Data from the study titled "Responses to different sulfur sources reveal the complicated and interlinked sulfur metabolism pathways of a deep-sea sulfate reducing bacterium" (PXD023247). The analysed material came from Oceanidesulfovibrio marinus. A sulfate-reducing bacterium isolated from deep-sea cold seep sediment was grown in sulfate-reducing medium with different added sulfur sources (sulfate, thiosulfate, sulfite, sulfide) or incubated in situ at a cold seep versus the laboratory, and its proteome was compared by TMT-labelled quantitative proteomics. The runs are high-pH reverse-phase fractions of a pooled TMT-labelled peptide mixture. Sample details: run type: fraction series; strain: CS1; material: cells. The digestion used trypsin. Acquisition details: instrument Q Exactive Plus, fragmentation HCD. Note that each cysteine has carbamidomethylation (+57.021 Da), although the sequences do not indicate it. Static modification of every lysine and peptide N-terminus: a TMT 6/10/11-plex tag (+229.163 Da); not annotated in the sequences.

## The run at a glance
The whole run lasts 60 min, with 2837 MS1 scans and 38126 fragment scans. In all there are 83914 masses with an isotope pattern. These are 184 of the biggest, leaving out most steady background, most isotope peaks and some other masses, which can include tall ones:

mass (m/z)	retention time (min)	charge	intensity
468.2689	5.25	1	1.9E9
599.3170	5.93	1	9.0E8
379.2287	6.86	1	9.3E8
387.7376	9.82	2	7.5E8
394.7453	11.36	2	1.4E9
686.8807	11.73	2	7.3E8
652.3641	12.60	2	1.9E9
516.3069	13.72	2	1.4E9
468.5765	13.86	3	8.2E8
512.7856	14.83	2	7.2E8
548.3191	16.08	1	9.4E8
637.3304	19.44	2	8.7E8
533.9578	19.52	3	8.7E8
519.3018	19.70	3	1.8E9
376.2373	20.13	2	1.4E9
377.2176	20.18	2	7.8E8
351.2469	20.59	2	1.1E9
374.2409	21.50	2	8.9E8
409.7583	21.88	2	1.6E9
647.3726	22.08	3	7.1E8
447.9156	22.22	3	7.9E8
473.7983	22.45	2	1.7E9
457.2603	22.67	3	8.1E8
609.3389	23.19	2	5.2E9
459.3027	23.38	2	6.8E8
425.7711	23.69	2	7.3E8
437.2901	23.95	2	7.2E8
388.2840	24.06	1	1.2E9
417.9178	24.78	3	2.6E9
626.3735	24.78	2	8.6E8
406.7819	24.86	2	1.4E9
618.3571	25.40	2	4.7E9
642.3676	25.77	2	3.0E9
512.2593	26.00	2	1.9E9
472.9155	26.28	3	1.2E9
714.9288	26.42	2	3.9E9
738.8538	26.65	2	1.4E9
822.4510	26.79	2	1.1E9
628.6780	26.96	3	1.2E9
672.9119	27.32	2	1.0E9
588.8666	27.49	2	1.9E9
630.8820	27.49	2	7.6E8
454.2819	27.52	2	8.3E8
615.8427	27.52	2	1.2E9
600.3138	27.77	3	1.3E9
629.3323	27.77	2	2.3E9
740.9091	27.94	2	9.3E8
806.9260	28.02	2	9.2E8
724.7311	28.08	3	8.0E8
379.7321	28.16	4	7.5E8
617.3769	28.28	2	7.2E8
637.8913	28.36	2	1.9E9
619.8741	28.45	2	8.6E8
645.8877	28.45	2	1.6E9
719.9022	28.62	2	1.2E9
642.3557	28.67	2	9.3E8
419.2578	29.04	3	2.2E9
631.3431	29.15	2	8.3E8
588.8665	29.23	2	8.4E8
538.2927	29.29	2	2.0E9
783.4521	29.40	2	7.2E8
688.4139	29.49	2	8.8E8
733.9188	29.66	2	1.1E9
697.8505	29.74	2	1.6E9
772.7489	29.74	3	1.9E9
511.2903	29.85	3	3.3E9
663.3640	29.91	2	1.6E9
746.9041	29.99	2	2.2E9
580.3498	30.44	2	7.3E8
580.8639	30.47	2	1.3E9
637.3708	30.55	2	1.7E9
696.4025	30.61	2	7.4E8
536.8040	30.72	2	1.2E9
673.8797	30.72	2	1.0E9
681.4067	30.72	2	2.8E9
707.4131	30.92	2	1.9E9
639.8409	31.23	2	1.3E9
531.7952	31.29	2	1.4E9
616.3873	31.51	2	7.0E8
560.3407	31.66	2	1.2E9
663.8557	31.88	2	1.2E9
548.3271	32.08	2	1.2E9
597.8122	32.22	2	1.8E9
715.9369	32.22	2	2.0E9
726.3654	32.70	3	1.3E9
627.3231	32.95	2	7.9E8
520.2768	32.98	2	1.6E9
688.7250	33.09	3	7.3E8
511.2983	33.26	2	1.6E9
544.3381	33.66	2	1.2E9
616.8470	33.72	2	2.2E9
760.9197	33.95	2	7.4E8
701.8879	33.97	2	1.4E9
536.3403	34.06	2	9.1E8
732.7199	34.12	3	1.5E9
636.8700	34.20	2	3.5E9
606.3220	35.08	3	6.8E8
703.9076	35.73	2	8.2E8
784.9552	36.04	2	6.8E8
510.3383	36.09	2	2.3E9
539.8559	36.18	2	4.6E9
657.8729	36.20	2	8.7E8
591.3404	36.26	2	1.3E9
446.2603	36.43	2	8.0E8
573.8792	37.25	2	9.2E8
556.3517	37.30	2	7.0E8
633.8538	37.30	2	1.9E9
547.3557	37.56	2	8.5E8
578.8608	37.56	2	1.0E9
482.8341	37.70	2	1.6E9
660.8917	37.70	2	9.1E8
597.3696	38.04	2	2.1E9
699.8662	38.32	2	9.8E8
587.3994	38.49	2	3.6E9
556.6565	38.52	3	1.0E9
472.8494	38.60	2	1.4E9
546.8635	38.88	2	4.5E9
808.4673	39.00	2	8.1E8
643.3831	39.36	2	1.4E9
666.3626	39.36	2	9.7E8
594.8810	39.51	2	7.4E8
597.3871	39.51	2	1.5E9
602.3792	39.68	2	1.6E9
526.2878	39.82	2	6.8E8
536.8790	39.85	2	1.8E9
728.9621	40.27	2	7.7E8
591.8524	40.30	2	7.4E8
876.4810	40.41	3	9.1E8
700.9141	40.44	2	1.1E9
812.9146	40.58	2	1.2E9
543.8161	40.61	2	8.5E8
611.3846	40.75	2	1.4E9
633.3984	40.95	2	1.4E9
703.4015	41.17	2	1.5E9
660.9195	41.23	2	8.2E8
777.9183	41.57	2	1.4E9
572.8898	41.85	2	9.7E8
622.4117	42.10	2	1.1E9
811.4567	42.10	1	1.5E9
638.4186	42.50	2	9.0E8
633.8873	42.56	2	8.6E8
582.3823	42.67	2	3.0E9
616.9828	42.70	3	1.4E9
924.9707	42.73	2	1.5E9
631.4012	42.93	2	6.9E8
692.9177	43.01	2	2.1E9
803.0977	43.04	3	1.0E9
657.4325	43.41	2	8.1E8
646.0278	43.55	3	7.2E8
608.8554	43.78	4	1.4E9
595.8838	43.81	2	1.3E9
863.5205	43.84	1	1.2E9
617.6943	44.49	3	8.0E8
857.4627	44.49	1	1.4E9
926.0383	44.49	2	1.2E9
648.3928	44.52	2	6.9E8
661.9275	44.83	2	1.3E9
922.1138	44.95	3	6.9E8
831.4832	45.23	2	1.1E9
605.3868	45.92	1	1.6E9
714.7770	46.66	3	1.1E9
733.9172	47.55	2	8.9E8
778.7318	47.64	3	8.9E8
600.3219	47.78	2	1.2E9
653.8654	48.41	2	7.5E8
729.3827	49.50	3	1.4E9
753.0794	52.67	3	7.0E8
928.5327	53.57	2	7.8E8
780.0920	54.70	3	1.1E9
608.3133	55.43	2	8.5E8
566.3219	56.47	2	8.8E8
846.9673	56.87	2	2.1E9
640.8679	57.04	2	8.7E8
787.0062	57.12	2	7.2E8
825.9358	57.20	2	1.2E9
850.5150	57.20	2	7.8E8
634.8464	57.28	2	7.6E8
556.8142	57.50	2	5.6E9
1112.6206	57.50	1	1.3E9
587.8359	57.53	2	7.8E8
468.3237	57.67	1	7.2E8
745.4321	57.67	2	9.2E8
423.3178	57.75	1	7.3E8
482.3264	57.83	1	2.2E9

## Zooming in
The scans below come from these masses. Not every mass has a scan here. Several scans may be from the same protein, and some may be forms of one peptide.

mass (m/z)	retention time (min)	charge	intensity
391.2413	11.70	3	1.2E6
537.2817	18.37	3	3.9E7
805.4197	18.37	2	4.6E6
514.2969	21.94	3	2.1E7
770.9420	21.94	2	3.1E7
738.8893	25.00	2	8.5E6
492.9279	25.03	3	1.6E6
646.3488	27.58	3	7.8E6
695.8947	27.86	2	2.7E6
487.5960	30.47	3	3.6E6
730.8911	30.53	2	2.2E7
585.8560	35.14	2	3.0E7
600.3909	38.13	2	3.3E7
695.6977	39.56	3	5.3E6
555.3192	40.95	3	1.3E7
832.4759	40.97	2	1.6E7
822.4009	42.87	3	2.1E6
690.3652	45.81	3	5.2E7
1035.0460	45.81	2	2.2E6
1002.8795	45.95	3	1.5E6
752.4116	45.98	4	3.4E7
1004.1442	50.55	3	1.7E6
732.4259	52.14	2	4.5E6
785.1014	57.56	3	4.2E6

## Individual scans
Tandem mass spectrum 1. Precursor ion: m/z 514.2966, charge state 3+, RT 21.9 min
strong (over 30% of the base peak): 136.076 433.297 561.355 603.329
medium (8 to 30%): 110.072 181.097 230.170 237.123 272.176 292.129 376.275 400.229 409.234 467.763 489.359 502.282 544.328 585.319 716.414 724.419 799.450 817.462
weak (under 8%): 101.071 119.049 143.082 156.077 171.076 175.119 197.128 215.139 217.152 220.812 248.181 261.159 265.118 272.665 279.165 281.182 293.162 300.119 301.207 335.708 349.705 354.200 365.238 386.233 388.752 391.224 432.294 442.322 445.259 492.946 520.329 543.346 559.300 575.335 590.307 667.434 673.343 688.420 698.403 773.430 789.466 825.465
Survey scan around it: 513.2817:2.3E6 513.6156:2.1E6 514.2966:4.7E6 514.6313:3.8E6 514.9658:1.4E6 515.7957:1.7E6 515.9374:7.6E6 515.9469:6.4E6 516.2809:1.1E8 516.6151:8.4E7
Possible peptides:
- ASGGTLTYQGK: confident
Assignments: 101.071 -> immonium Q, 136.076 -> immonium Y, 197.128 -> int(TL-H2O), 215.139 -> int(TL), 217.152 -> y2++, 230.170 -> intact tag, 237.123 -> int(TY-CO), 265.118 -> int(TY), 272.665 -> y3-NH3++, 281.182 -> y3++, 292.129 -> int(YQ), 301.207 -> b1, 354.200 -> y4-NH3++, 376.275 -> y1, 433.297 -> y2, 445.259 -> b3, 502.282 -> b4, 543.346 -> y3-H2O, 544.328 -> y3-NH3, 561.355 -> y3, 575.335 -> a5, 585.319 -> b5-H2O, 603.329 -> b5, 688.420 -> a6, 698.403 -> b6-H2O, 716.414 -> b6, 724.419 -> y4, 789.466 -> a7, 799.450 -> b7-H2O, 817.462 -> b7, 825.465 -> y5

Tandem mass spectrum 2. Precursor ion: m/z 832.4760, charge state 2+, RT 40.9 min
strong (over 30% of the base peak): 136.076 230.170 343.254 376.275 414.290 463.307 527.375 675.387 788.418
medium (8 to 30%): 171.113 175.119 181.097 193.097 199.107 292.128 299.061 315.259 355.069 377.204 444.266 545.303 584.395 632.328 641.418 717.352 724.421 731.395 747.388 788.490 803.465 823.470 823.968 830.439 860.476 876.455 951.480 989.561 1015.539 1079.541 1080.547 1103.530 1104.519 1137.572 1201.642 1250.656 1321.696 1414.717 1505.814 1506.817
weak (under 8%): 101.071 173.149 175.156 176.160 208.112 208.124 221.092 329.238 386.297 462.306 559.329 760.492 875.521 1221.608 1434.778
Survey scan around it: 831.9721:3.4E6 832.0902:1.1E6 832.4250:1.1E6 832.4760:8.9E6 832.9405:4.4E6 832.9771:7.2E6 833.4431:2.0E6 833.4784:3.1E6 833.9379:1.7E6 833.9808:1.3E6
Possible peptides:
- LALGGFSNPDSK: confident
Assignments: 171.113 -> int(LG), 230.170 -> intact tag, 292.128 -> int(GFS), 315.259 -> a1, 343.254 -> b1, 376.275 -> y1, 386.297 -> a2, 414.290 -> b2, 463.307 -> y2, 527.375 -> b3, 584.395 -> b4, 641.418 -> b5, 675.387 -> y4, 760.492 -> a6, 788.490 -> b6, 823.470 -> parent-H2O++, 823.968 -> parent-NH3++, 875.521 -> b7, 876.455 -> y6, 989.561 -> b8, 1080.547 -> y8, 1137.572 -> y9, 1201.642 -> b10, 1250.656 -> y10, 1321.696 -> y11
Probable co-eluting peptide: M[Oxidation]PSAVGYQPTLGTDLGDLQER/3 at m/z 831.76, with 175.119 -> y1, 545.303 -> y4, 632.328 -> b4, 717.352 -> y6, 731.395 -> b5, 788.418 -> b6, 830.439 -> y7, 951.480 -> b7, 1079.541 -> b8, 1103.530 -> y10, 1414.717 -> y13

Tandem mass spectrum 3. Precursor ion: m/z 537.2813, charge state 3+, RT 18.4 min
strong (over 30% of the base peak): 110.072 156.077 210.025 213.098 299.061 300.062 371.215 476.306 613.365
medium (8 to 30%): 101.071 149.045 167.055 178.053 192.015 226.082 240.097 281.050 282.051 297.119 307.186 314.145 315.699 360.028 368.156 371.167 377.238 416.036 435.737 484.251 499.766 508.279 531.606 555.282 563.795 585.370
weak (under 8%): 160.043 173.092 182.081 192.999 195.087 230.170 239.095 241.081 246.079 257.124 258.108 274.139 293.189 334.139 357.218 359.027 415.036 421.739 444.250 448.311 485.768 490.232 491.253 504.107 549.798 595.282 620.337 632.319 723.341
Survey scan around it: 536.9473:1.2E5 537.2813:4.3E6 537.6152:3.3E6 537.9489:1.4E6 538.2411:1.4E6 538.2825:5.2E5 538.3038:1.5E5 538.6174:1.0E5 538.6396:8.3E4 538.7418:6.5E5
Possible peptides:
- FVHQEQQLGTGH: confident
Assignments: 101.071 -> immonium Q, 110.072 -> immonium H, 156.077 -> y1, 195.087 -> y2-H2O, 213.098 -> y2, 230.170 -> intact tag, 240.097 -> int(QE-H2O), 257.124 -> int(QQ), 258.108 -> int(QE), 307.186 -> b3++, 314.145 -> y3, 371.167 -> y4, 371.215 -> b4++, 377.238 -> b1, 435.737 -> b5++, 448.311 -> a2, 476.306 -> b2, 484.251 -> y5, 490.232 -> y9-H2O++, 491.253 -> b6-NH3++, 499.766 -> b6++, 531.606 -> parent-NH3+++, 555.282 -> b7-NH3++, 563.795 -> b7++, 585.370 -> a3, 595.282 -> y6-NH3, 613.365 -> b3, 620.337 -> b8++, 723.341 -> y7-NH3

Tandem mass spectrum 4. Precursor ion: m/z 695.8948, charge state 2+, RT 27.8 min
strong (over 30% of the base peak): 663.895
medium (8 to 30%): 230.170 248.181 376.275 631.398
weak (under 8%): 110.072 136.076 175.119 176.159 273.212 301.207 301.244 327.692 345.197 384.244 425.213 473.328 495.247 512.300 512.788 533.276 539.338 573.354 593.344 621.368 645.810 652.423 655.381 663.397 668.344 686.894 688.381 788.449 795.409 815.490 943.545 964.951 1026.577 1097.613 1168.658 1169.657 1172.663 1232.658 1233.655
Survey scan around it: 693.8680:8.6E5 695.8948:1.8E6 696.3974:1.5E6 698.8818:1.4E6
Possible peptides:
- AM[Oxidation]QYLYK: fairly confident
Assignments: 136.076 -> immonium Y, 230.170 -> intact tag, 273.212 -> a1, 301.207 -> b1, 376.275 -> y1, 384.244 -> b2-CH4SO, 512.300 -> b3-CH4SO, 539.338 -> y2, 652.423 -> y3, 663.895 -> parent-CH4SO++, 686.894 -> parent-H2O++, 788.449 -> b5-CH4SO, 815.490 -> y4, 943.545 -> y5, 1026.577 -> y6-CH4SO

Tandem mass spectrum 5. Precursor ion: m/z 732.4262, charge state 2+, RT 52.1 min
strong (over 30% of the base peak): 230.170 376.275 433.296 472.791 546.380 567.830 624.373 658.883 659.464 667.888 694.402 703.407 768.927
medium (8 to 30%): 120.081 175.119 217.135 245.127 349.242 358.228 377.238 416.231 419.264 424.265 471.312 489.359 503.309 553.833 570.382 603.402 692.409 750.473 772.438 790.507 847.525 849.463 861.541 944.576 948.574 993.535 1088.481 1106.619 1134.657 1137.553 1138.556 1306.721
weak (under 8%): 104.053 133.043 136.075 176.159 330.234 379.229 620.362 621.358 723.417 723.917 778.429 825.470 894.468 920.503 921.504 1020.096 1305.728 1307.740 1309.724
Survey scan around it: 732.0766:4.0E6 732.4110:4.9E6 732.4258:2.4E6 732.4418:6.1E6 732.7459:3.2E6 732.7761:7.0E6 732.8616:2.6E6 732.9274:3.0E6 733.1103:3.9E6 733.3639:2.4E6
Possible peptides:
- QIVSDLLGFSR: fairly confident
Assignments: 120.081 -> immonium F, 175.119 -> y1, 230.170 -> intact tag, 245.127 -> y2-NH3, 330.234 -> a1, 358.228 -> b1, 471.312 -> b2, 570.382 -> b3, 692.409 -> y6, 723.417 -> parent-H2O++, 723.917 -> parent-NH3++, 772.438 -> b5, 894.468 -> y8, 993.535 -> y9, 1106.619 -> y10
Probable co-eluting peptide: LNYGTAACGIPPFNLK/3 at m/z 732.08, with 376.275 -> y1, 489.359 -> y2, 603.402 -> y3, 620.362 -> b3, 750.473 -> y4, 778.429 -> b5, 847.525 -> y5, 849.463 -> b6, 920.503 -> b7, 944.576 -> y6, 1137.553 -> b9

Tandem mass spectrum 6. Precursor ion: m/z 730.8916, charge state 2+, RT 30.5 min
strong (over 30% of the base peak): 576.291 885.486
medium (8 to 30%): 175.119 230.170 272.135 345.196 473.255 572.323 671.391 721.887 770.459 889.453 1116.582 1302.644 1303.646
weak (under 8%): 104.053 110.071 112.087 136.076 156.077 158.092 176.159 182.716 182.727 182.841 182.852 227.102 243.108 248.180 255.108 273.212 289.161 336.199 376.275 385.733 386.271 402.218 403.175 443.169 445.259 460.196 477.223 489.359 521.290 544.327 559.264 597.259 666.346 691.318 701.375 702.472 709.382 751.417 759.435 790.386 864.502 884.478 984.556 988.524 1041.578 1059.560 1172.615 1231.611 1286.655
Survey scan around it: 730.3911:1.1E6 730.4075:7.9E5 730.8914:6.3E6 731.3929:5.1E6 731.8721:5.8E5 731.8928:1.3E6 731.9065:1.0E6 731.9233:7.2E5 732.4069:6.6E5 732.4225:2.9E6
Possible peptides:
- DGAVVVDVGMNR: confident
Assignments: 104.053 -> immonium M, 112.087 -> immonium R-NH3, 158.092 -> y1-NH3, 175.119 -> y1, 230.170 -> intact tag, 272.135 -> y2-NH3, 289.161 -> y2, 345.196 -> b1, 402.218 -> b2, 403.175 -> y3-NH3, 445.259 -> a3, 460.196 -> y4-NH3, 473.255 -> b3, 477.223 -> y4, 544.327 -> a4, 559.264 -> y5-NH3, 572.323 -> b4, 576.291 -> y5, 671.391 -> b5, 691.318 -> y6, 721.887 -> parent-H2O++, 770.459 -> b6, 790.386 -> y7, 885.486 -> b7, 889.453 -> y8, 984.556 -> b8, 988.524 -> y9, 1041.578 -> b9, 1059.560 -> y10, 1116.582 -> y11, 1172.615 -> b10, 1286.655 -> b11

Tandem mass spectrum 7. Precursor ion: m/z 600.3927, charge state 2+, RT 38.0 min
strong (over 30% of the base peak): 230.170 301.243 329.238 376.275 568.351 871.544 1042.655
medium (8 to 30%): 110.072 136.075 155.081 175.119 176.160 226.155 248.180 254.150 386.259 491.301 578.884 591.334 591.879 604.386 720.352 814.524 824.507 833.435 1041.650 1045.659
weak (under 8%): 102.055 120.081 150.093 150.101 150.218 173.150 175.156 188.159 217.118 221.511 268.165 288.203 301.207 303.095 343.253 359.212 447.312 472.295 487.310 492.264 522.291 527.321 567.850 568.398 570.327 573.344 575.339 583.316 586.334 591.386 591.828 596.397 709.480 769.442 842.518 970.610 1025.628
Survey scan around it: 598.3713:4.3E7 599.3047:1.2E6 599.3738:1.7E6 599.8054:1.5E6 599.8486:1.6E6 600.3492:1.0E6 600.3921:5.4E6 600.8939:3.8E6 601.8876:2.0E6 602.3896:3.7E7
Possible peptides:
- VGPLLDK: fairly confident
Assignments: 230.170 -> intact tag, 268.165 -> int(GPL), 301.243 -> a1, 329.238 -> b1, 376.275 -> y1, 386.259 -> b2, 491.301 -> y2, 568.398 -> a4, 591.386 -> parent-H2O++, 591.879 -> parent-NH3++, 596.397 -> b4, 604.386 -> y3, 709.480 -> b5, 814.524 -> y5, 824.507 -> b6, 871.544 -> y6

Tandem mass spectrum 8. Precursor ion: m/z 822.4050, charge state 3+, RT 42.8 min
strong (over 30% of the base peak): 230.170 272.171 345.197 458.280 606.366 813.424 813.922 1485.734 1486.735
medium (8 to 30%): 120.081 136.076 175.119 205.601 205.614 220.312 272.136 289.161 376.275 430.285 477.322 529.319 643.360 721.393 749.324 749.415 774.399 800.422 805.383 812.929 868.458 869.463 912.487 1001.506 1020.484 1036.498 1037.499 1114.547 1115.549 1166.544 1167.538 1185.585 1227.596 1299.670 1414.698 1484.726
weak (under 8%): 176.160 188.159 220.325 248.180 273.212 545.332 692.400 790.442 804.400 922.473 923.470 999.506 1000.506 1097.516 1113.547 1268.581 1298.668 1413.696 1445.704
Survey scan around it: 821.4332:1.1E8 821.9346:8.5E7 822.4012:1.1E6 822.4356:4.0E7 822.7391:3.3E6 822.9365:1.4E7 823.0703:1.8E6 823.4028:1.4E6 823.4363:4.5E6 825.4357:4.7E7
Possible peptides:
- LAMFGYSGGGGFAPQAAEHDPR: fairly confident
Assignments: 120.081 -> immonium F, 136.076 -> immonium Y, 175.119 -> y1, 230.170 -> intact tag, 272.171 -> y2, 545.332 -> b3, 692.400 -> b4, 749.415 -> b5, 912.487 -> b6, 999.506 -> b7, 1020.484 -> y9, 1097.516 -> b20++, 1113.547 -> b9, 1227.596 -> b11, 1445.704 -> b13
Probable co-eluting peptide: DIANMFDETK/2 at m/z 821.43, with 376.275 -> y1, 458.280 -> b2, 477.322 -> y2, 529.319 -> b3, 606.366 -> y3, 643.360 -> b4, 721.393 -> y4, 774.399 -> b5, 868.458 -> y5, 1036.498 -> b7

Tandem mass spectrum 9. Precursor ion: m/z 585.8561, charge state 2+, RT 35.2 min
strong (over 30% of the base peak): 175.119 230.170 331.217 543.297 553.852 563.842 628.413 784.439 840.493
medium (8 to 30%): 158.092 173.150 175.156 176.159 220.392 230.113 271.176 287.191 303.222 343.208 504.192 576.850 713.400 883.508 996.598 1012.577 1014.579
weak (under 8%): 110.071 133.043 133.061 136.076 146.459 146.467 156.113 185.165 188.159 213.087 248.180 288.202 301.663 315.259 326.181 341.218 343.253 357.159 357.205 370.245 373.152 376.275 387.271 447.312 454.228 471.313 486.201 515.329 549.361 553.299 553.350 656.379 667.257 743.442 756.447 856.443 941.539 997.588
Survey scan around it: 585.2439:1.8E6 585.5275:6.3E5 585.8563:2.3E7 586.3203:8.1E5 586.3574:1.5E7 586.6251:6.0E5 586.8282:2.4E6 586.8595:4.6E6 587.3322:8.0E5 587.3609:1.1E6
Possible peptides:
- TPDLGAVIR: confident
Assignments: 158.092 -> y1-NH3, 175.119 -> y1, 213.087 -> int(PD), 230.170 -> intact tag, 271.176 -> y2-NH3, 288.202 -> y2, 303.222 -> a1, 331.217 -> b1, 341.218 -> int(LGAV), 370.245 -> y3-NH3, 387.271 -> y3, 454.228 -> int(PDLGA), 515.329 -> y5, 543.297 -> b3, 553.299 -> int(PDLGAV), 576.850 -> parent-H2O++, 628.413 -> y6, 656.379 -> b4, 713.400 -> b5, 743.442 -> y7, 756.447 -> a6, 784.439 -> b6, 840.493 -> y8, 883.508 -> b7, 996.598 -> b8

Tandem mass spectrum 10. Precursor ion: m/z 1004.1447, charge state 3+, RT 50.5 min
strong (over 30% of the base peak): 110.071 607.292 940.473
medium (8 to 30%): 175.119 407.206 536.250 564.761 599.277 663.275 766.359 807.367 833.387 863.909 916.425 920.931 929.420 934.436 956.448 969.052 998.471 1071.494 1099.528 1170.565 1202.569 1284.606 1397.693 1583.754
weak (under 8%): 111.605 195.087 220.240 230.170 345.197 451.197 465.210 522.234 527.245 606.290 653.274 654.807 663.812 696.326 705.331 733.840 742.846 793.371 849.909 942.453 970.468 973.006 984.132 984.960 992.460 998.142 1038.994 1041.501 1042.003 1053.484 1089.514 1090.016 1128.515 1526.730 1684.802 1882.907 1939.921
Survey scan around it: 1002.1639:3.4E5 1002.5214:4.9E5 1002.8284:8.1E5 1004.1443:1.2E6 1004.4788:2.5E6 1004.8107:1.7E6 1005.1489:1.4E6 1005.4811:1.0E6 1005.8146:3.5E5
Possible peptides:
- DFDPETHGPTTGEINAGLYLMDMTR: confident
Assignments: 110.071 -> immonium H, 175.119 -> y1, 195.087 -> int(HG), 230.170 -> intact tag, 345.197 -> b1, 407.206 -> y3, 465.210 -> y7++, 522.234 -> y4, 527.245 -> b7-H2O++, 536.250 -> b7++, 564.761 -> b8++, 607.292 -> b3, 653.274 -> y5, 654.807 -> b10-H2O++, 663.812 -> b10++, 705.331 -> b11-H2O++, 733.840 -> b12-H2O++, 742.846 -> b12++, 766.359 -> y6, 807.367 -> b13++, 833.387 -> b5, 863.909 -> b14++, 916.425 -> b6-H2O, 920.931 -> b15++, 929.420 -> y7, 934.436 -> b6, 956.448 -> b16++, 970.468 -> y18++, 984.960 -> b17++, 998.142 -> parent-H2O+++, 998.471 -> parent-NH3+++, 1038.994 -> y19++, 1041.501 -> b18++, 1042.003 -> b18++ iso1, 1053.484 -> b7-H2O, 1071.494 -> b7, 1089.514 -> y20++, 1090.016 -> y20++ iso1, 1099.528 -> y9, 1128.515 -> b8, 1170.565 -> y10, 1202.569 -> y22++, 1284.606 -> y11, 1397.693 -> y12, 1526.730 -> y13, 1583.754 -> y14, 1684.802 -> y15, 1882.907 -> y17, 1939.921 -> y18

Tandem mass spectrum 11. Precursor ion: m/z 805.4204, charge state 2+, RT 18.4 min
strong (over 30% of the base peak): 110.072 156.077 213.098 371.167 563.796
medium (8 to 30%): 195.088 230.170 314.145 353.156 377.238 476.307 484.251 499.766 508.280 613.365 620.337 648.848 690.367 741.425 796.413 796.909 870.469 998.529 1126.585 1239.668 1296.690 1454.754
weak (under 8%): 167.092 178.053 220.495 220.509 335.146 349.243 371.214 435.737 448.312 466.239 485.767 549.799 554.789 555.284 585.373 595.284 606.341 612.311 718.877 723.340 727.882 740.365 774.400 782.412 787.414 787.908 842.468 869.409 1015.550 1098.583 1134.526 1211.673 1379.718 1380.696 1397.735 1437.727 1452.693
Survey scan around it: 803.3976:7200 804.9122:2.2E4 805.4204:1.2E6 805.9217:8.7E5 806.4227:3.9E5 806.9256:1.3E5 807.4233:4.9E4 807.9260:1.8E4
The same neutral mass as scan 3, at another charge and at about the same time. The peaks in common include scan 3's b6++, b7++, b8++, y1, y2, y3, y4 and y5.
Possible peptides:
- FVHQEQQLGTGH: confident
Assignments: 110.072 -> immonium H, 156.077 -> y1, 195.088 -> y2-H2O, 213.098 -> y2, 230.170 -> intact tag, 314.145 -> y3, 349.243 -> a1, 353.156 -> y4-H2O, 371.167 -> y4, 377.238 -> b1, 448.312 -> a2, 466.239 -> y5-H2O, 476.307 -> b2, 484.251 -> y5, 499.766 -> b6++, 554.789 -> b7-H2O++, 555.284 -> b7-NH3++, 563.796 -> b7++, 585.373 -> a3, 595.284 -> y6-NH3, 612.311 -> y6, 613.365 -> b3, 620.337 -> b8++, 648.848 -> b9++, 690.367 -> b10-H2O++, 718.877 -> b11-H2O++, 723.340 -> y7-NH3, 727.882 -> b11++, 740.365 -> y7, 741.425 -> b4, 796.413 -> parent-H2O++, 796.909 -> parent-NH3++, 842.468 -> a5, 869.409 -> y8, 870.469 -> b5, 998.529 -> b6, 1098.583 -> a7, 1126.585 -> b7, 1134.526 -> y10, 1211.673 -> a8, 1239.668 -> b8, 1296.690 -> b9, 1379.718 -> b10-H2O, 1397.735 -> b10, 1437.727 -> b11-NH3, 1454.754 -> b11

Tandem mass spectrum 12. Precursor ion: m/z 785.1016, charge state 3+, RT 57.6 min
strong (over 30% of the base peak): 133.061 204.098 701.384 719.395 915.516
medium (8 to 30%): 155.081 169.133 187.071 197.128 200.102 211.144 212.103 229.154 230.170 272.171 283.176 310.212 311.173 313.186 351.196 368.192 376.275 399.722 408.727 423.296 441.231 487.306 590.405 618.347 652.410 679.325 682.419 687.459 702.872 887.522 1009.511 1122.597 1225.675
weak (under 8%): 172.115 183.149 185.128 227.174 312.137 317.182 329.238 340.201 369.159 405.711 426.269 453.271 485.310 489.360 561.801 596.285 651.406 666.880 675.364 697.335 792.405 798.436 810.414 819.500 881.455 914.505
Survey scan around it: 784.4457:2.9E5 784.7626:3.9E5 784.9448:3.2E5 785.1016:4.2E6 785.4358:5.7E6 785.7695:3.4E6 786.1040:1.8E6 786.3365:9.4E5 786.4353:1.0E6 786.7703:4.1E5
Possible peptides:
- VSAMTPVPGGVGPMTIAQLLAN: fairly confident
Assignments: 133.061 -> y1, 155.081 -> int(PG), 169.133 -> int(PV-CO), 185.128 -> int(IA), 187.071 -> y2-NH3, 197.128 -> int(PV), 200.102 -> int(AQ), 204.098 -> y2, 212.103 -> int(PGG), 227.174 -> int(LL), 230.170 -> intact tag, 311.173 -> int(VPGG), 313.186 -> int(IAQ), 317.182 -> y3, 329.238 -> b1, 368.192 -> int(PGGVG), 426.269 -> int(IAQL), 487.306 -> b3, 618.347 -> b4, 701.384 -> b5-H2O, 719.395 -> b5, 798.436 -> b6-H2O, 887.522 -> a7, 915.516 -> b7, 1225.675 -> b11

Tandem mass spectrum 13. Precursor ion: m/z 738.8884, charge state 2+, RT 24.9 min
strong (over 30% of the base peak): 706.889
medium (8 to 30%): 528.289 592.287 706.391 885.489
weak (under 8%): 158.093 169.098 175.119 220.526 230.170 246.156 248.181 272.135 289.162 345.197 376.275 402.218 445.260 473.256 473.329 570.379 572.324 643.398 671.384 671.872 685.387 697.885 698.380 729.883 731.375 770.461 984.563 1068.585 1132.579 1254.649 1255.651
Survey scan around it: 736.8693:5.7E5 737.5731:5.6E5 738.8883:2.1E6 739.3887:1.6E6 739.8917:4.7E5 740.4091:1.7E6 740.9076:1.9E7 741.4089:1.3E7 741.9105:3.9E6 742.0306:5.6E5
Relative to scan 6, the neutral mass is about 15.99 Da heavier. Recurring here: scan 6's b2, b3, b4, b6, b7, b8, y1 and y2. Shifted by that mass: that scan's y5 to 592.287, y11 to 1132.579.
Possible peptides:
- DGAVVVDVGM[Oxidation]NR: confident
Assignments: 158.093 -> y1-NH3, 175.119 -> y1, 230.170 -> intact tag, 272.135 -> y2-NH3, 289.162 -> y2, 345.197 -> b1, 402.218 -> b2, 445.260 -> a3, 473.256 -> b3, 528.289 -> y5-CH4SO, 572.324 -> b4, 592.287 -> y5, 706.889 -> parent-CH4SO++, 729.883 -> parent-H2O++, 770.461 -> b6, 885.489 -> b7, 984.563 -> b8, 1068.585 -> y11-CH4SO, 1132.579 -> y11

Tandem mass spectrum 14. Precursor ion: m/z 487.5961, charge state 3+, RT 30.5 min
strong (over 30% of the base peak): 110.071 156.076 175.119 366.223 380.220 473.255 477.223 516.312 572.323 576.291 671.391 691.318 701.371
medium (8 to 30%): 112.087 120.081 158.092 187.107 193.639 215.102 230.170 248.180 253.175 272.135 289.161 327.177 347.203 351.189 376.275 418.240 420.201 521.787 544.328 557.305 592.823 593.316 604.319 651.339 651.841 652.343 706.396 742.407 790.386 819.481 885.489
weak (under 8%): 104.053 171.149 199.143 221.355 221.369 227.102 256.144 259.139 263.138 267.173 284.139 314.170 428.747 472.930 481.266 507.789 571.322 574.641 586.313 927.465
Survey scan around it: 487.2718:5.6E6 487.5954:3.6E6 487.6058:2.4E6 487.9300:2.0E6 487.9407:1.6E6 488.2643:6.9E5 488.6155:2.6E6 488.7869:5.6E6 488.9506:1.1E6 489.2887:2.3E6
The same neutral mass as scan 6, in a different charge state and at about the same time. Recurring here: scan 6's b5, b7, y1, y2, y4, y5, y6 and y7.
Possible peptides:
- DGAVVVDVGMNR: confident
Assignments: 104.053 -> immonium M, 112.087 -> immonium R-NH3, 158.092 -> y1-NH3, 175.119 -> y1, 230.170 -> intact tag, 272.135 -> y2-NH3, 289.161 -> y2, 314.170 -> int(VVD), 420.201 -> y3, 473.255 -> b3, 477.223 -> y4, 544.328 -> a4, 572.323 -> b4, 576.291 -> y5, 671.391 -> b5, 691.318 -> y6, 790.386 -> y7, 885.489 -> b7
Probable co-eluting peptide: RFPEPWAATR/3 at m/z 487.27, with 347.203 -> y3, 418.240 -> y4, 604.319 -> y5, 701.371 -> y6, 927.465 -> y8

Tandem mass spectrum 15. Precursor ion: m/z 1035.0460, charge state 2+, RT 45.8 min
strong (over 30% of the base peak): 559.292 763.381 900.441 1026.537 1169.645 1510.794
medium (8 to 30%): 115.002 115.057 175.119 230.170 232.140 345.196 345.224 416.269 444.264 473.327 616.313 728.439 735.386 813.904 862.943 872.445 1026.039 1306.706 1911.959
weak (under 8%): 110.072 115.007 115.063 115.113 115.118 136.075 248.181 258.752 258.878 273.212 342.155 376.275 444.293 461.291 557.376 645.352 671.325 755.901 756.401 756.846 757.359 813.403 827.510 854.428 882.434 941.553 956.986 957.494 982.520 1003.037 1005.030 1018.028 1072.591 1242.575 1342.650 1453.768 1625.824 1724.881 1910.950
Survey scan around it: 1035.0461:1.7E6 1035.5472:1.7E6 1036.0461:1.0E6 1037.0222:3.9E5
Possible peptides:
- DVDGFHPMNVGNLVLGR: confident
Assignments: 110.072 -> immonium H, 175.119 -> y1, 230.170 -> intact tag, 232.140 -> y2, 342.155 -> int(GFH), 345.196 -> b1, 345.224 -> y3, 416.269 -> a2, 444.264 -> b2, 444.293 -> y4, 557.376 -> y5, 559.292 -> b3, 616.313 -> b4, 671.325 -> b10++, 728.439 -> y7, 735.386 -> a5, 755.901 -> y14++, 756.401 -> y14++ iso1, 763.381 -> b5, 813.403 -> b13++, 813.904 -> b13++ iso1, 827.510 -> y8, 854.428 -> b14-NH3++, 872.445 -> a6, 882.434 -> b6-H2O, 900.441 -> b6, 941.553 -> y9, 1026.039 -> parent-H2O++, 1026.537 -> parent-NH3++, 1072.591 -> y10, 1169.645 -> y11, 1242.575 -> b9, 1306.706 -> y12, 1453.768 -> y13, 1510.794 -> y14

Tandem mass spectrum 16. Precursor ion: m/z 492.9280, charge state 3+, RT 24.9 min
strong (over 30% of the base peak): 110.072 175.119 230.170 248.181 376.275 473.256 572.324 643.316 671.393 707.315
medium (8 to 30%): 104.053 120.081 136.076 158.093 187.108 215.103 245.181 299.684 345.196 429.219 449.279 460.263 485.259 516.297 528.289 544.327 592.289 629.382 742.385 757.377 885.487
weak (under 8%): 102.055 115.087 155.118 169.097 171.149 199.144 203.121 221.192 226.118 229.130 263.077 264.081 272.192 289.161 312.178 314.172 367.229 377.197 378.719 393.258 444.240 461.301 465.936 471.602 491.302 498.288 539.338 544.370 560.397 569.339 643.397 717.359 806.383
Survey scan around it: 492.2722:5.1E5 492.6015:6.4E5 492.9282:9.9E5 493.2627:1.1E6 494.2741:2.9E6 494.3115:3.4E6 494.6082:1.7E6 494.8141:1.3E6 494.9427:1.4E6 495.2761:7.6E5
The same neutral mass as scan 13, at another charge and at about the same time. Shared peaks include that scan's b1, b3, b4, b7, y1, y2 and y5.
Possible peptides:
- DGAVVVDVGM[Oxidation]NR: confident
Assignments: 104.053 -> immonium M, 158.093 -> y1-NH3, 175.119 -> y1, 230.170 -> intact tag, 289.161 -> y2, 314.172 -> int(VVD), 345.196 -> b1, 429.219 -> y4-CH4SO, 473.256 -> b3, 528.289 -> y5-CH4SO, 544.327 -> a4, 572.324 -> b4, 592.289 -> y5, 643.316 -> y6-CH4SO, 643.397 -> a5, 671.393 -> b5, 707.315 -> y6, 742.385 -> y7-CH4SO, 806.383 -> y7, 885.487 -> b7

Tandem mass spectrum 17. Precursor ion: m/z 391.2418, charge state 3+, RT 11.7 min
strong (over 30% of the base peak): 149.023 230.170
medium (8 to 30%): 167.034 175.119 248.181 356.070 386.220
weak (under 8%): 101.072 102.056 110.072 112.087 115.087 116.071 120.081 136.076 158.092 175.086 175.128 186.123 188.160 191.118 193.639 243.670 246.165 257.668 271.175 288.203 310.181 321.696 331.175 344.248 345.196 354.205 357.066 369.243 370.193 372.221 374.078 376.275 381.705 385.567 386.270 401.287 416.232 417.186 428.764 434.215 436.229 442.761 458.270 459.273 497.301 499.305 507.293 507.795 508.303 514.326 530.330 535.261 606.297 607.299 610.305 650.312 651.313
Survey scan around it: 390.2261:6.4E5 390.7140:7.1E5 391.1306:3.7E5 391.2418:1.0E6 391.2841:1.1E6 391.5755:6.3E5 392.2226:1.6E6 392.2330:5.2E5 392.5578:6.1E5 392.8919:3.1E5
Possible peptides:
- RQQELLR: confident
Assignments: 101.072 -> immonium Q, 102.056 -> immonium E, 112.087 -> immonium R-NH3, 158.092 -> y1-NH3, 175.119 -> y1, 193.639 -> b1++, 230.170 -> intact tag, 257.668 -> b2++, 271.175 -> y2-NH3, 288.203 -> y2, 321.696 -> b3++, 385.567 -> parent-NH3+++, 386.220 -> b4++, 386.270 -> b1, 401.287 -> y3, 442.761 -> b5++, 497.301 -> b2-NH3, 499.305 -> b6++, 514.326 -> b2, 530.330 -> y4

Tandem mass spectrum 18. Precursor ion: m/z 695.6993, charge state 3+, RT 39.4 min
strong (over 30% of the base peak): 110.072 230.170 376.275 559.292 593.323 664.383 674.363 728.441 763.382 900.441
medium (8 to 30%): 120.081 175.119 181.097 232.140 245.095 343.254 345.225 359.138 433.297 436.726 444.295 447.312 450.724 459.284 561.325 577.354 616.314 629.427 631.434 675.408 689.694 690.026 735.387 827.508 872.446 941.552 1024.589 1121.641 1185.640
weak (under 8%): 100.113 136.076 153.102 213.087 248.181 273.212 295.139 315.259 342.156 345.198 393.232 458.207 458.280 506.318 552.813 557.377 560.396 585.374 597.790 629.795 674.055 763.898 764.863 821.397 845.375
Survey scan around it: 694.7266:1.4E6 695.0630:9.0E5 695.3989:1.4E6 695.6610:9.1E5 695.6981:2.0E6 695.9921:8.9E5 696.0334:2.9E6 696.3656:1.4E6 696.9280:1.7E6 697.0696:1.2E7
Against scan 15, the neutral mass is about 16.00 Da heavier. Recurring here: scan 15's y1, y2, y3, y4, y5, y7, y8 and y9. Moved by the same mass, divided by the ion's charge: scan 15's b13++ to 821.397, y11 to 1185.640, y14++ to 763.898.
Possible peptides:
- DVDGFHPM[Oxidation]NVGNLVLGR: confident
Assignments: 110.072 -> immonium H, 120.081 -> immonium F, 175.119 -> y1, 230.170 -> intact tag, 232.140 -> y2, 245.095 -> int(PM[Oxidation]), 342.156 -> int(GFH), 345.198 -> b1, 345.225 -> y3, 359.138 -> int(PM[Oxidation]N), 444.295 -> y4, 450.724 -> b6++, 458.207 -> int(PM[Oxidation]NV), 557.377 -> y5, 559.292 -> b3, 561.325 -> y11-CH4SO++, 593.323 -> y11++, 616.314 -> b4, 629.795 -> b9++, 674.363 -> parent-CH4SO+++, 689.694 -> parent-H2O+++, 690.026 -> parent-NH3+++, 728.441 -> y7, 735.387 -> y13++, 763.382 -> b5, 763.898 -> y14++, 764.863 -> b12++, 821.397 -> b13++, 827.508 -> y8, 872.446 -> a6, 900.441 -> b6, 941.552 -> y9, 1024.589 -> y10-CH4SO, 1121.641 -> y11-CH4SO, 1185.640 -> y11

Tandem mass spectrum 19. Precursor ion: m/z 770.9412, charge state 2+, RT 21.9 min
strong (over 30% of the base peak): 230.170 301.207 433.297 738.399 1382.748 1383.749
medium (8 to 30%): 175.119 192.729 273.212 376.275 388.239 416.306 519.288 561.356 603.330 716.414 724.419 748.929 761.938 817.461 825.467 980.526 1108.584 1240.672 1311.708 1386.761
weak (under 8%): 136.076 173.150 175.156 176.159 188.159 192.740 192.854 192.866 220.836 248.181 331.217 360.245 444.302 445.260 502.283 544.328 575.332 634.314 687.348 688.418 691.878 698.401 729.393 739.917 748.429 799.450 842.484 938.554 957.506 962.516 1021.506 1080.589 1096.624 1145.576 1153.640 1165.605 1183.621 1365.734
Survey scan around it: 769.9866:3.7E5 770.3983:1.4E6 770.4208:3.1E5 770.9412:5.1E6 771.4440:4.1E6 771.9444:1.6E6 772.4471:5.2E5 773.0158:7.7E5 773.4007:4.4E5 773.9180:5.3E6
Same neutral mass as scan 1, at another charge and at about the same time. Recurring here: scan 1's b5, b6, b7, y1, y2, y3, y4 and y5.
Possible peptides:
- ASGGTLTYQGK: confident
Assignments: 136.076 -> immonium Y, 230.170 -> intact tag, 273.212 -> a1, 301.207 -> b1, 360.245 -> a2, 376.275 -> y1, 388.239 -> b2, 433.297 -> y2, 445.260 -> b3, 502.283 -> b4, 544.328 -> y3-NH3, 561.356 -> y3, 575.332 -> a5, 603.330 -> b5, 688.418 -> a6, 698.401 -> b6-H2O, 716.414 -> b6, 724.419 -> y4, 761.938 -> parent-H2O++, 799.450 -> b7-H2O, 817.461 -> b7, 825.467 -> y5, 938.554 -> y6, 962.516 -> b8-H2O, 980.526 -> b8, 1080.589 -> a9, 1096.624 -> y8, 1108.584 -> b9, 1153.640 -> y9, 1165.605 -> b10, 1240.672 -> y10

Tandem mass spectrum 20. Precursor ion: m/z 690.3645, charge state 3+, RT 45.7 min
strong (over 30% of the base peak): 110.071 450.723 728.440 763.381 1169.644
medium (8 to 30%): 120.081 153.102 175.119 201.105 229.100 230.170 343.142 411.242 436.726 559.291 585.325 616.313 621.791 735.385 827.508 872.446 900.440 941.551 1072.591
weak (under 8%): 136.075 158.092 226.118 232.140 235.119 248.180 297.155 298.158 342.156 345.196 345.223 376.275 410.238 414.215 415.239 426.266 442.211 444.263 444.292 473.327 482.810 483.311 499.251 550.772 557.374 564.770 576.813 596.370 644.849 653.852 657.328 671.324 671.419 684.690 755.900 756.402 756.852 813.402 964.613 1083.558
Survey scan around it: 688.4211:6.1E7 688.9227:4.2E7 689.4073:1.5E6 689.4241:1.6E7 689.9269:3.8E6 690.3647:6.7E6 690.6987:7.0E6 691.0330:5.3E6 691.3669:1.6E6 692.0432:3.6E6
Same neutral mass as scan 15, in a different charge state and at about the same time. Recurring here: that scan's y4, y5, y7, y8, y9, y10, y11 and y14++.
Possible peptides:
- DVDGFHPMNVGNLVLGR: confident
Assignments: 110.071 -> immonium H, 120.081 -> immonium F, 158.092 -> y1-NH3, 175.119 -> y1, 201.105 -> int(PM-CO), 229.100 -> int(PM), 230.170 -> intact tag, 232.140 -> y2, 235.119 -> int(HP), 342.156 -> int(GFH), 343.142 -> int(PMN), 345.196 -> b1, 345.223 -> y3, 442.211 -> int(PMNV), 444.263 -> b2, 444.292 -> y4, 450.723 -> b6++, 499.251 -> b7++, 557.374 -> y5, 559.291 -> b3, 564.770 -> b8++, 576.813 -> y11-NH3++, 585.325 -> y11++, 616.313 -> b4, 621.791 -> b9++, 653.852 -> y12++, 671.324 -> b10++, 671.419 -> y6, 684.690 -> parent-NH3+++, 728.440 -> y7, 735.385 -> a5, 755.900 -> y14++, 756.402 -> y14++ iso1, 756.852 -> b12++, 763.381 -> b5, 813.402 -> b13++, 827.508 -> y8, 872.446 -> a6, 900.440 -> b6, 941.551 -> y9, 1072.591 -> y10, 1169.644 -> y11

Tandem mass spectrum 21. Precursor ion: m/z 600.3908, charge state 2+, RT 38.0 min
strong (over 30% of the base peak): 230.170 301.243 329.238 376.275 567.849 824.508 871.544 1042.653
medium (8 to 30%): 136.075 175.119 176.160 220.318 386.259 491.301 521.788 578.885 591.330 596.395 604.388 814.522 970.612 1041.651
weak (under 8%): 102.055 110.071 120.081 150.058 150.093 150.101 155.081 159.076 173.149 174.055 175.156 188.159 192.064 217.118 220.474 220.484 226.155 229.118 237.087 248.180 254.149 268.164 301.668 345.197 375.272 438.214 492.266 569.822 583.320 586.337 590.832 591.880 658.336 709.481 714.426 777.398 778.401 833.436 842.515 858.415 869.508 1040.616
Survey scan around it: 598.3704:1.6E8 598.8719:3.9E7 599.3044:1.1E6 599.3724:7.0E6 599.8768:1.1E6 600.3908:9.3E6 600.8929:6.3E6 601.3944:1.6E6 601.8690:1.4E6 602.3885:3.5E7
Same precursor as scan 7 and at about the same time. Recurring here: scan 7's b4, b5, b6, y1, y2, y3, y5 and y6.
Possible peptides:
- VGPLLDK: confident
Assignments: 230.170 -> intact tag, 268.164 -> int(GPL), 301.243 -> a1, 329.238 -> b1, 376.275 -> y1, 386.259 -> b2, 491.301 -> y2, 591.880 -> parent-NH3++, 596.395 -> b4, 604.388 -> y3, 709.481 -> b5, 814.522 -> y5, 824.508 -> b6, 871.544 -> y6

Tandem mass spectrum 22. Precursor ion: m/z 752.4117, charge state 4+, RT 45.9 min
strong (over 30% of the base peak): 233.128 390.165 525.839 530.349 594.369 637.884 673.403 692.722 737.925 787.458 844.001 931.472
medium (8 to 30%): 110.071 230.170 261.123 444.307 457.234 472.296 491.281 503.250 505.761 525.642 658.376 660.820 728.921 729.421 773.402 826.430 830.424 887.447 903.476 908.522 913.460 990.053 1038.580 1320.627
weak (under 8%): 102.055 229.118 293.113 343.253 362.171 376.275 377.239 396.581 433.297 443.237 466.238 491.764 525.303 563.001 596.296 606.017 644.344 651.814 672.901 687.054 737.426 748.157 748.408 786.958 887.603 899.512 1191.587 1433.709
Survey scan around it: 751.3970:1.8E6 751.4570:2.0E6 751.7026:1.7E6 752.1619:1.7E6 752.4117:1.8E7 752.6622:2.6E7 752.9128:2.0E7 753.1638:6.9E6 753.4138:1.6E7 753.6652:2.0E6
Possible peptides:
- IEWDGTPYEIVEASHYKPGK: confident
Assignments: 102.055 -> immonium E, 110.071 -> immonium H, 229.118 -> int(VE), 230.170 -> intact tag, 233.128 -> int(PY-CO), 261.123 -> int(PY), 293.113 -> int(YE), 343.253 -> b1, 362.171 -> int(TPY), 376.275 -> y1, 390.165 -> int(PYE), 396.581 -> y6+++, 433.297 -> y2, 444.307 -> y4++, 472.296 -> b2, 503.250 -> int(PYEI), 525.303 -> y10+++, 525.642 -> y10+++ iso1, 525.839 -> y5++, 530.349 -> y3, 563.001 -> y11+++, 594.369 -> y6++, 606.017 -> y12+++, 637.884 -> y7++, 658.376 -> b3, 673.403 -> y8++, 692.722 -> y14+++, 728.921 -> y9-H2O++, 729.421 -> y9-H2O++ iso1, 737.925 -> y9++, 748.157 -> parent-NH3++++, 748.408 -> parent-NH3++++ iso1, 773.402 -> b4, 787.458 -> y10++, 826.430 -> b17+++, 830.424 -> b5, 844.001 -> y11++, 887.603 -> y4, 899.512 -> y12-H2O++, 903.476 -> a6, 908.522 -> y12++, 913.460 -> b6-H2O, 931.472 -> b6, 990.053 -> y13++, 1038.580 -> y14++, 1191.587 -> b8, 1320.627 -> b9, 1433.709 -> b10

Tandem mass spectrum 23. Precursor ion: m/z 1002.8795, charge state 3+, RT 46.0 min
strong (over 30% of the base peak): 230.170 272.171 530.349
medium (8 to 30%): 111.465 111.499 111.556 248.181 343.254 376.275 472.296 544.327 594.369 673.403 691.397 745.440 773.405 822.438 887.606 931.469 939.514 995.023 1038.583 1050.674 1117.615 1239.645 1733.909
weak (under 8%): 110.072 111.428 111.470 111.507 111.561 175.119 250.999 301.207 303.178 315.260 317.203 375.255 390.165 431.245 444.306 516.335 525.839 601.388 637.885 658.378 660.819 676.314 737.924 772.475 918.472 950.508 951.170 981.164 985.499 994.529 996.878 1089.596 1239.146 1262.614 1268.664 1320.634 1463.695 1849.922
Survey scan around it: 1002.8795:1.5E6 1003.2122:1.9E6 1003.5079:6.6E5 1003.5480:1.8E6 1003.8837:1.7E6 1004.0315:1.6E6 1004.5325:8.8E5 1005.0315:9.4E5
The same neutral mass as scan 22, at another charge and at about the same time. Shared peaks include that scan's y4, y4++, y5++, y6++, y7++, y8++, y9++ and y14++.
Possible peptides:
- IEWDGTPYEIVEASHYKPGK: confident
Assignments: 110.072 -> immonium H, 230.170 -> intact tag, 315.260 -> a1, 343.254 -> b1, 376.275 -> y1, 390.165 -> int(PYE), 444.306 -> y4++, 472.296 -> b2, 525.839 -> y5++, 530.349 -> y3, 594.369 -> y6++, 637.885 -> y7++, 658.378 -> b3, 673.403 -> y8++, 737.924 -> y9++, 773.405 -> b4, 887.606 -> y4, 931.469 -> b6, 996.878 -> parent-H2O+++, 1038.583 -> y14++, 1050.674 -> y5, 1117.615 -> y16++, 1239.146 -> b17++, 1239.645 -> b17++ iso1, 1320.634 -> b9

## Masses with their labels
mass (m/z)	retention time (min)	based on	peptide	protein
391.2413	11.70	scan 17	RQQELLR	histidine kinase (A0ABX6NIR4)
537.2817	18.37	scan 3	FVHQEQQLGTGH	glmU
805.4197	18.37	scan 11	FVHQEQQLGTGH	glmU
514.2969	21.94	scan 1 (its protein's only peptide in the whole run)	ASGGTLTYQGK	ABC transporter ATP-binding protein (A0ABX6NH04) (rests on one peptide)
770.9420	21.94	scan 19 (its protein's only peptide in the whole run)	ASGGTLTYQGK	ABC transporter ATP-binding protein (A0ABX6NH04) (rests on one peptide)
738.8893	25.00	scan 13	DGAVVVDVGM[Oxidation]NR	folD
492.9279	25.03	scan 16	DGAVVVDVGM[Oxidation]NR	folD
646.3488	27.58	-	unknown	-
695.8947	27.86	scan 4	AM[Oxidation]QYLYK	efp
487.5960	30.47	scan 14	DGAVVVDVGMNR	folD
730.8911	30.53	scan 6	DGAVVVDVGMNR	folD
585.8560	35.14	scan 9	TPDLGAVIR	folD
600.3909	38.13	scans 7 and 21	VGPLLDK	glmU
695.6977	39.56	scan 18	DVDGFHPM[Oxidation]NVGNLVLGR	folD
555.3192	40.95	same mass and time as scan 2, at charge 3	LALGGFSNPDSK	Alpha/beta hydrolase (A0ABX6NFR5)
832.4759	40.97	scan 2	LALGGFSNPDSK	Alpha/beta hydrolase (A0ABX6NFR5)
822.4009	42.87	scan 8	LAMFGYSGGGGFAPQAAEHDPR	Alpha/beta hydrolase (A0ABX6NFR5)
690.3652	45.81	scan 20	DVDGFHPMNVGNLVLGR	folD
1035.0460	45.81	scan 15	DVDGFHPMNVGNLVLGR	folD
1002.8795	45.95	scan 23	IEWDGTPYEIVEASHYKPGK	efp
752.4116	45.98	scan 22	IEWDGTPYEIVEASHYKPGK	efp
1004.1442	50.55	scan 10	DFDPETHGPTTGEINAGLYLMDMTR	glmU
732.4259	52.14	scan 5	QIVSDLLGFSR	histidine kinase (A0ABX6NIR4)
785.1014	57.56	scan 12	VSAMTPVPGGVGPMTIAQLLAN	folD

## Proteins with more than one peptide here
- Scans 2 and 8: 2 peptides of Alpha/beta hydrolase (E8L03_11185, A0ABX6NFR5). These scans cover residues 262-283 and 379-390 of its 425 residues.
- Scans 3, 7, 10, 11 and 21: 3 peptides of Bifunctional protein GlmU (glmU, A0ABX6NH48). These scans cover residues 82-93 and 168-199 of its 479 residues.
- Scans 4, 22 and 23: 2 peptides of Elongation factor P (efp, A0A6P1ZJR4). These scans cover residues 13-32 and 69-75 of its 188 residues.
- Scans 5 and 17: 2 peptides of histidine kinase (E8L03_16710, A0ABX6NIR4). These scans cover residues 326-332 and 509-519 of its 728 residues.
- Scans 6, 9, 12, 13, 14, 15, 16, 18 and 20: 4 peptides of Bifunctional protein FolD (folD, A0ABX6NIS6). These scans cover residues 117-133, 195-203, 225-236 and 254-275 of its 287 residues.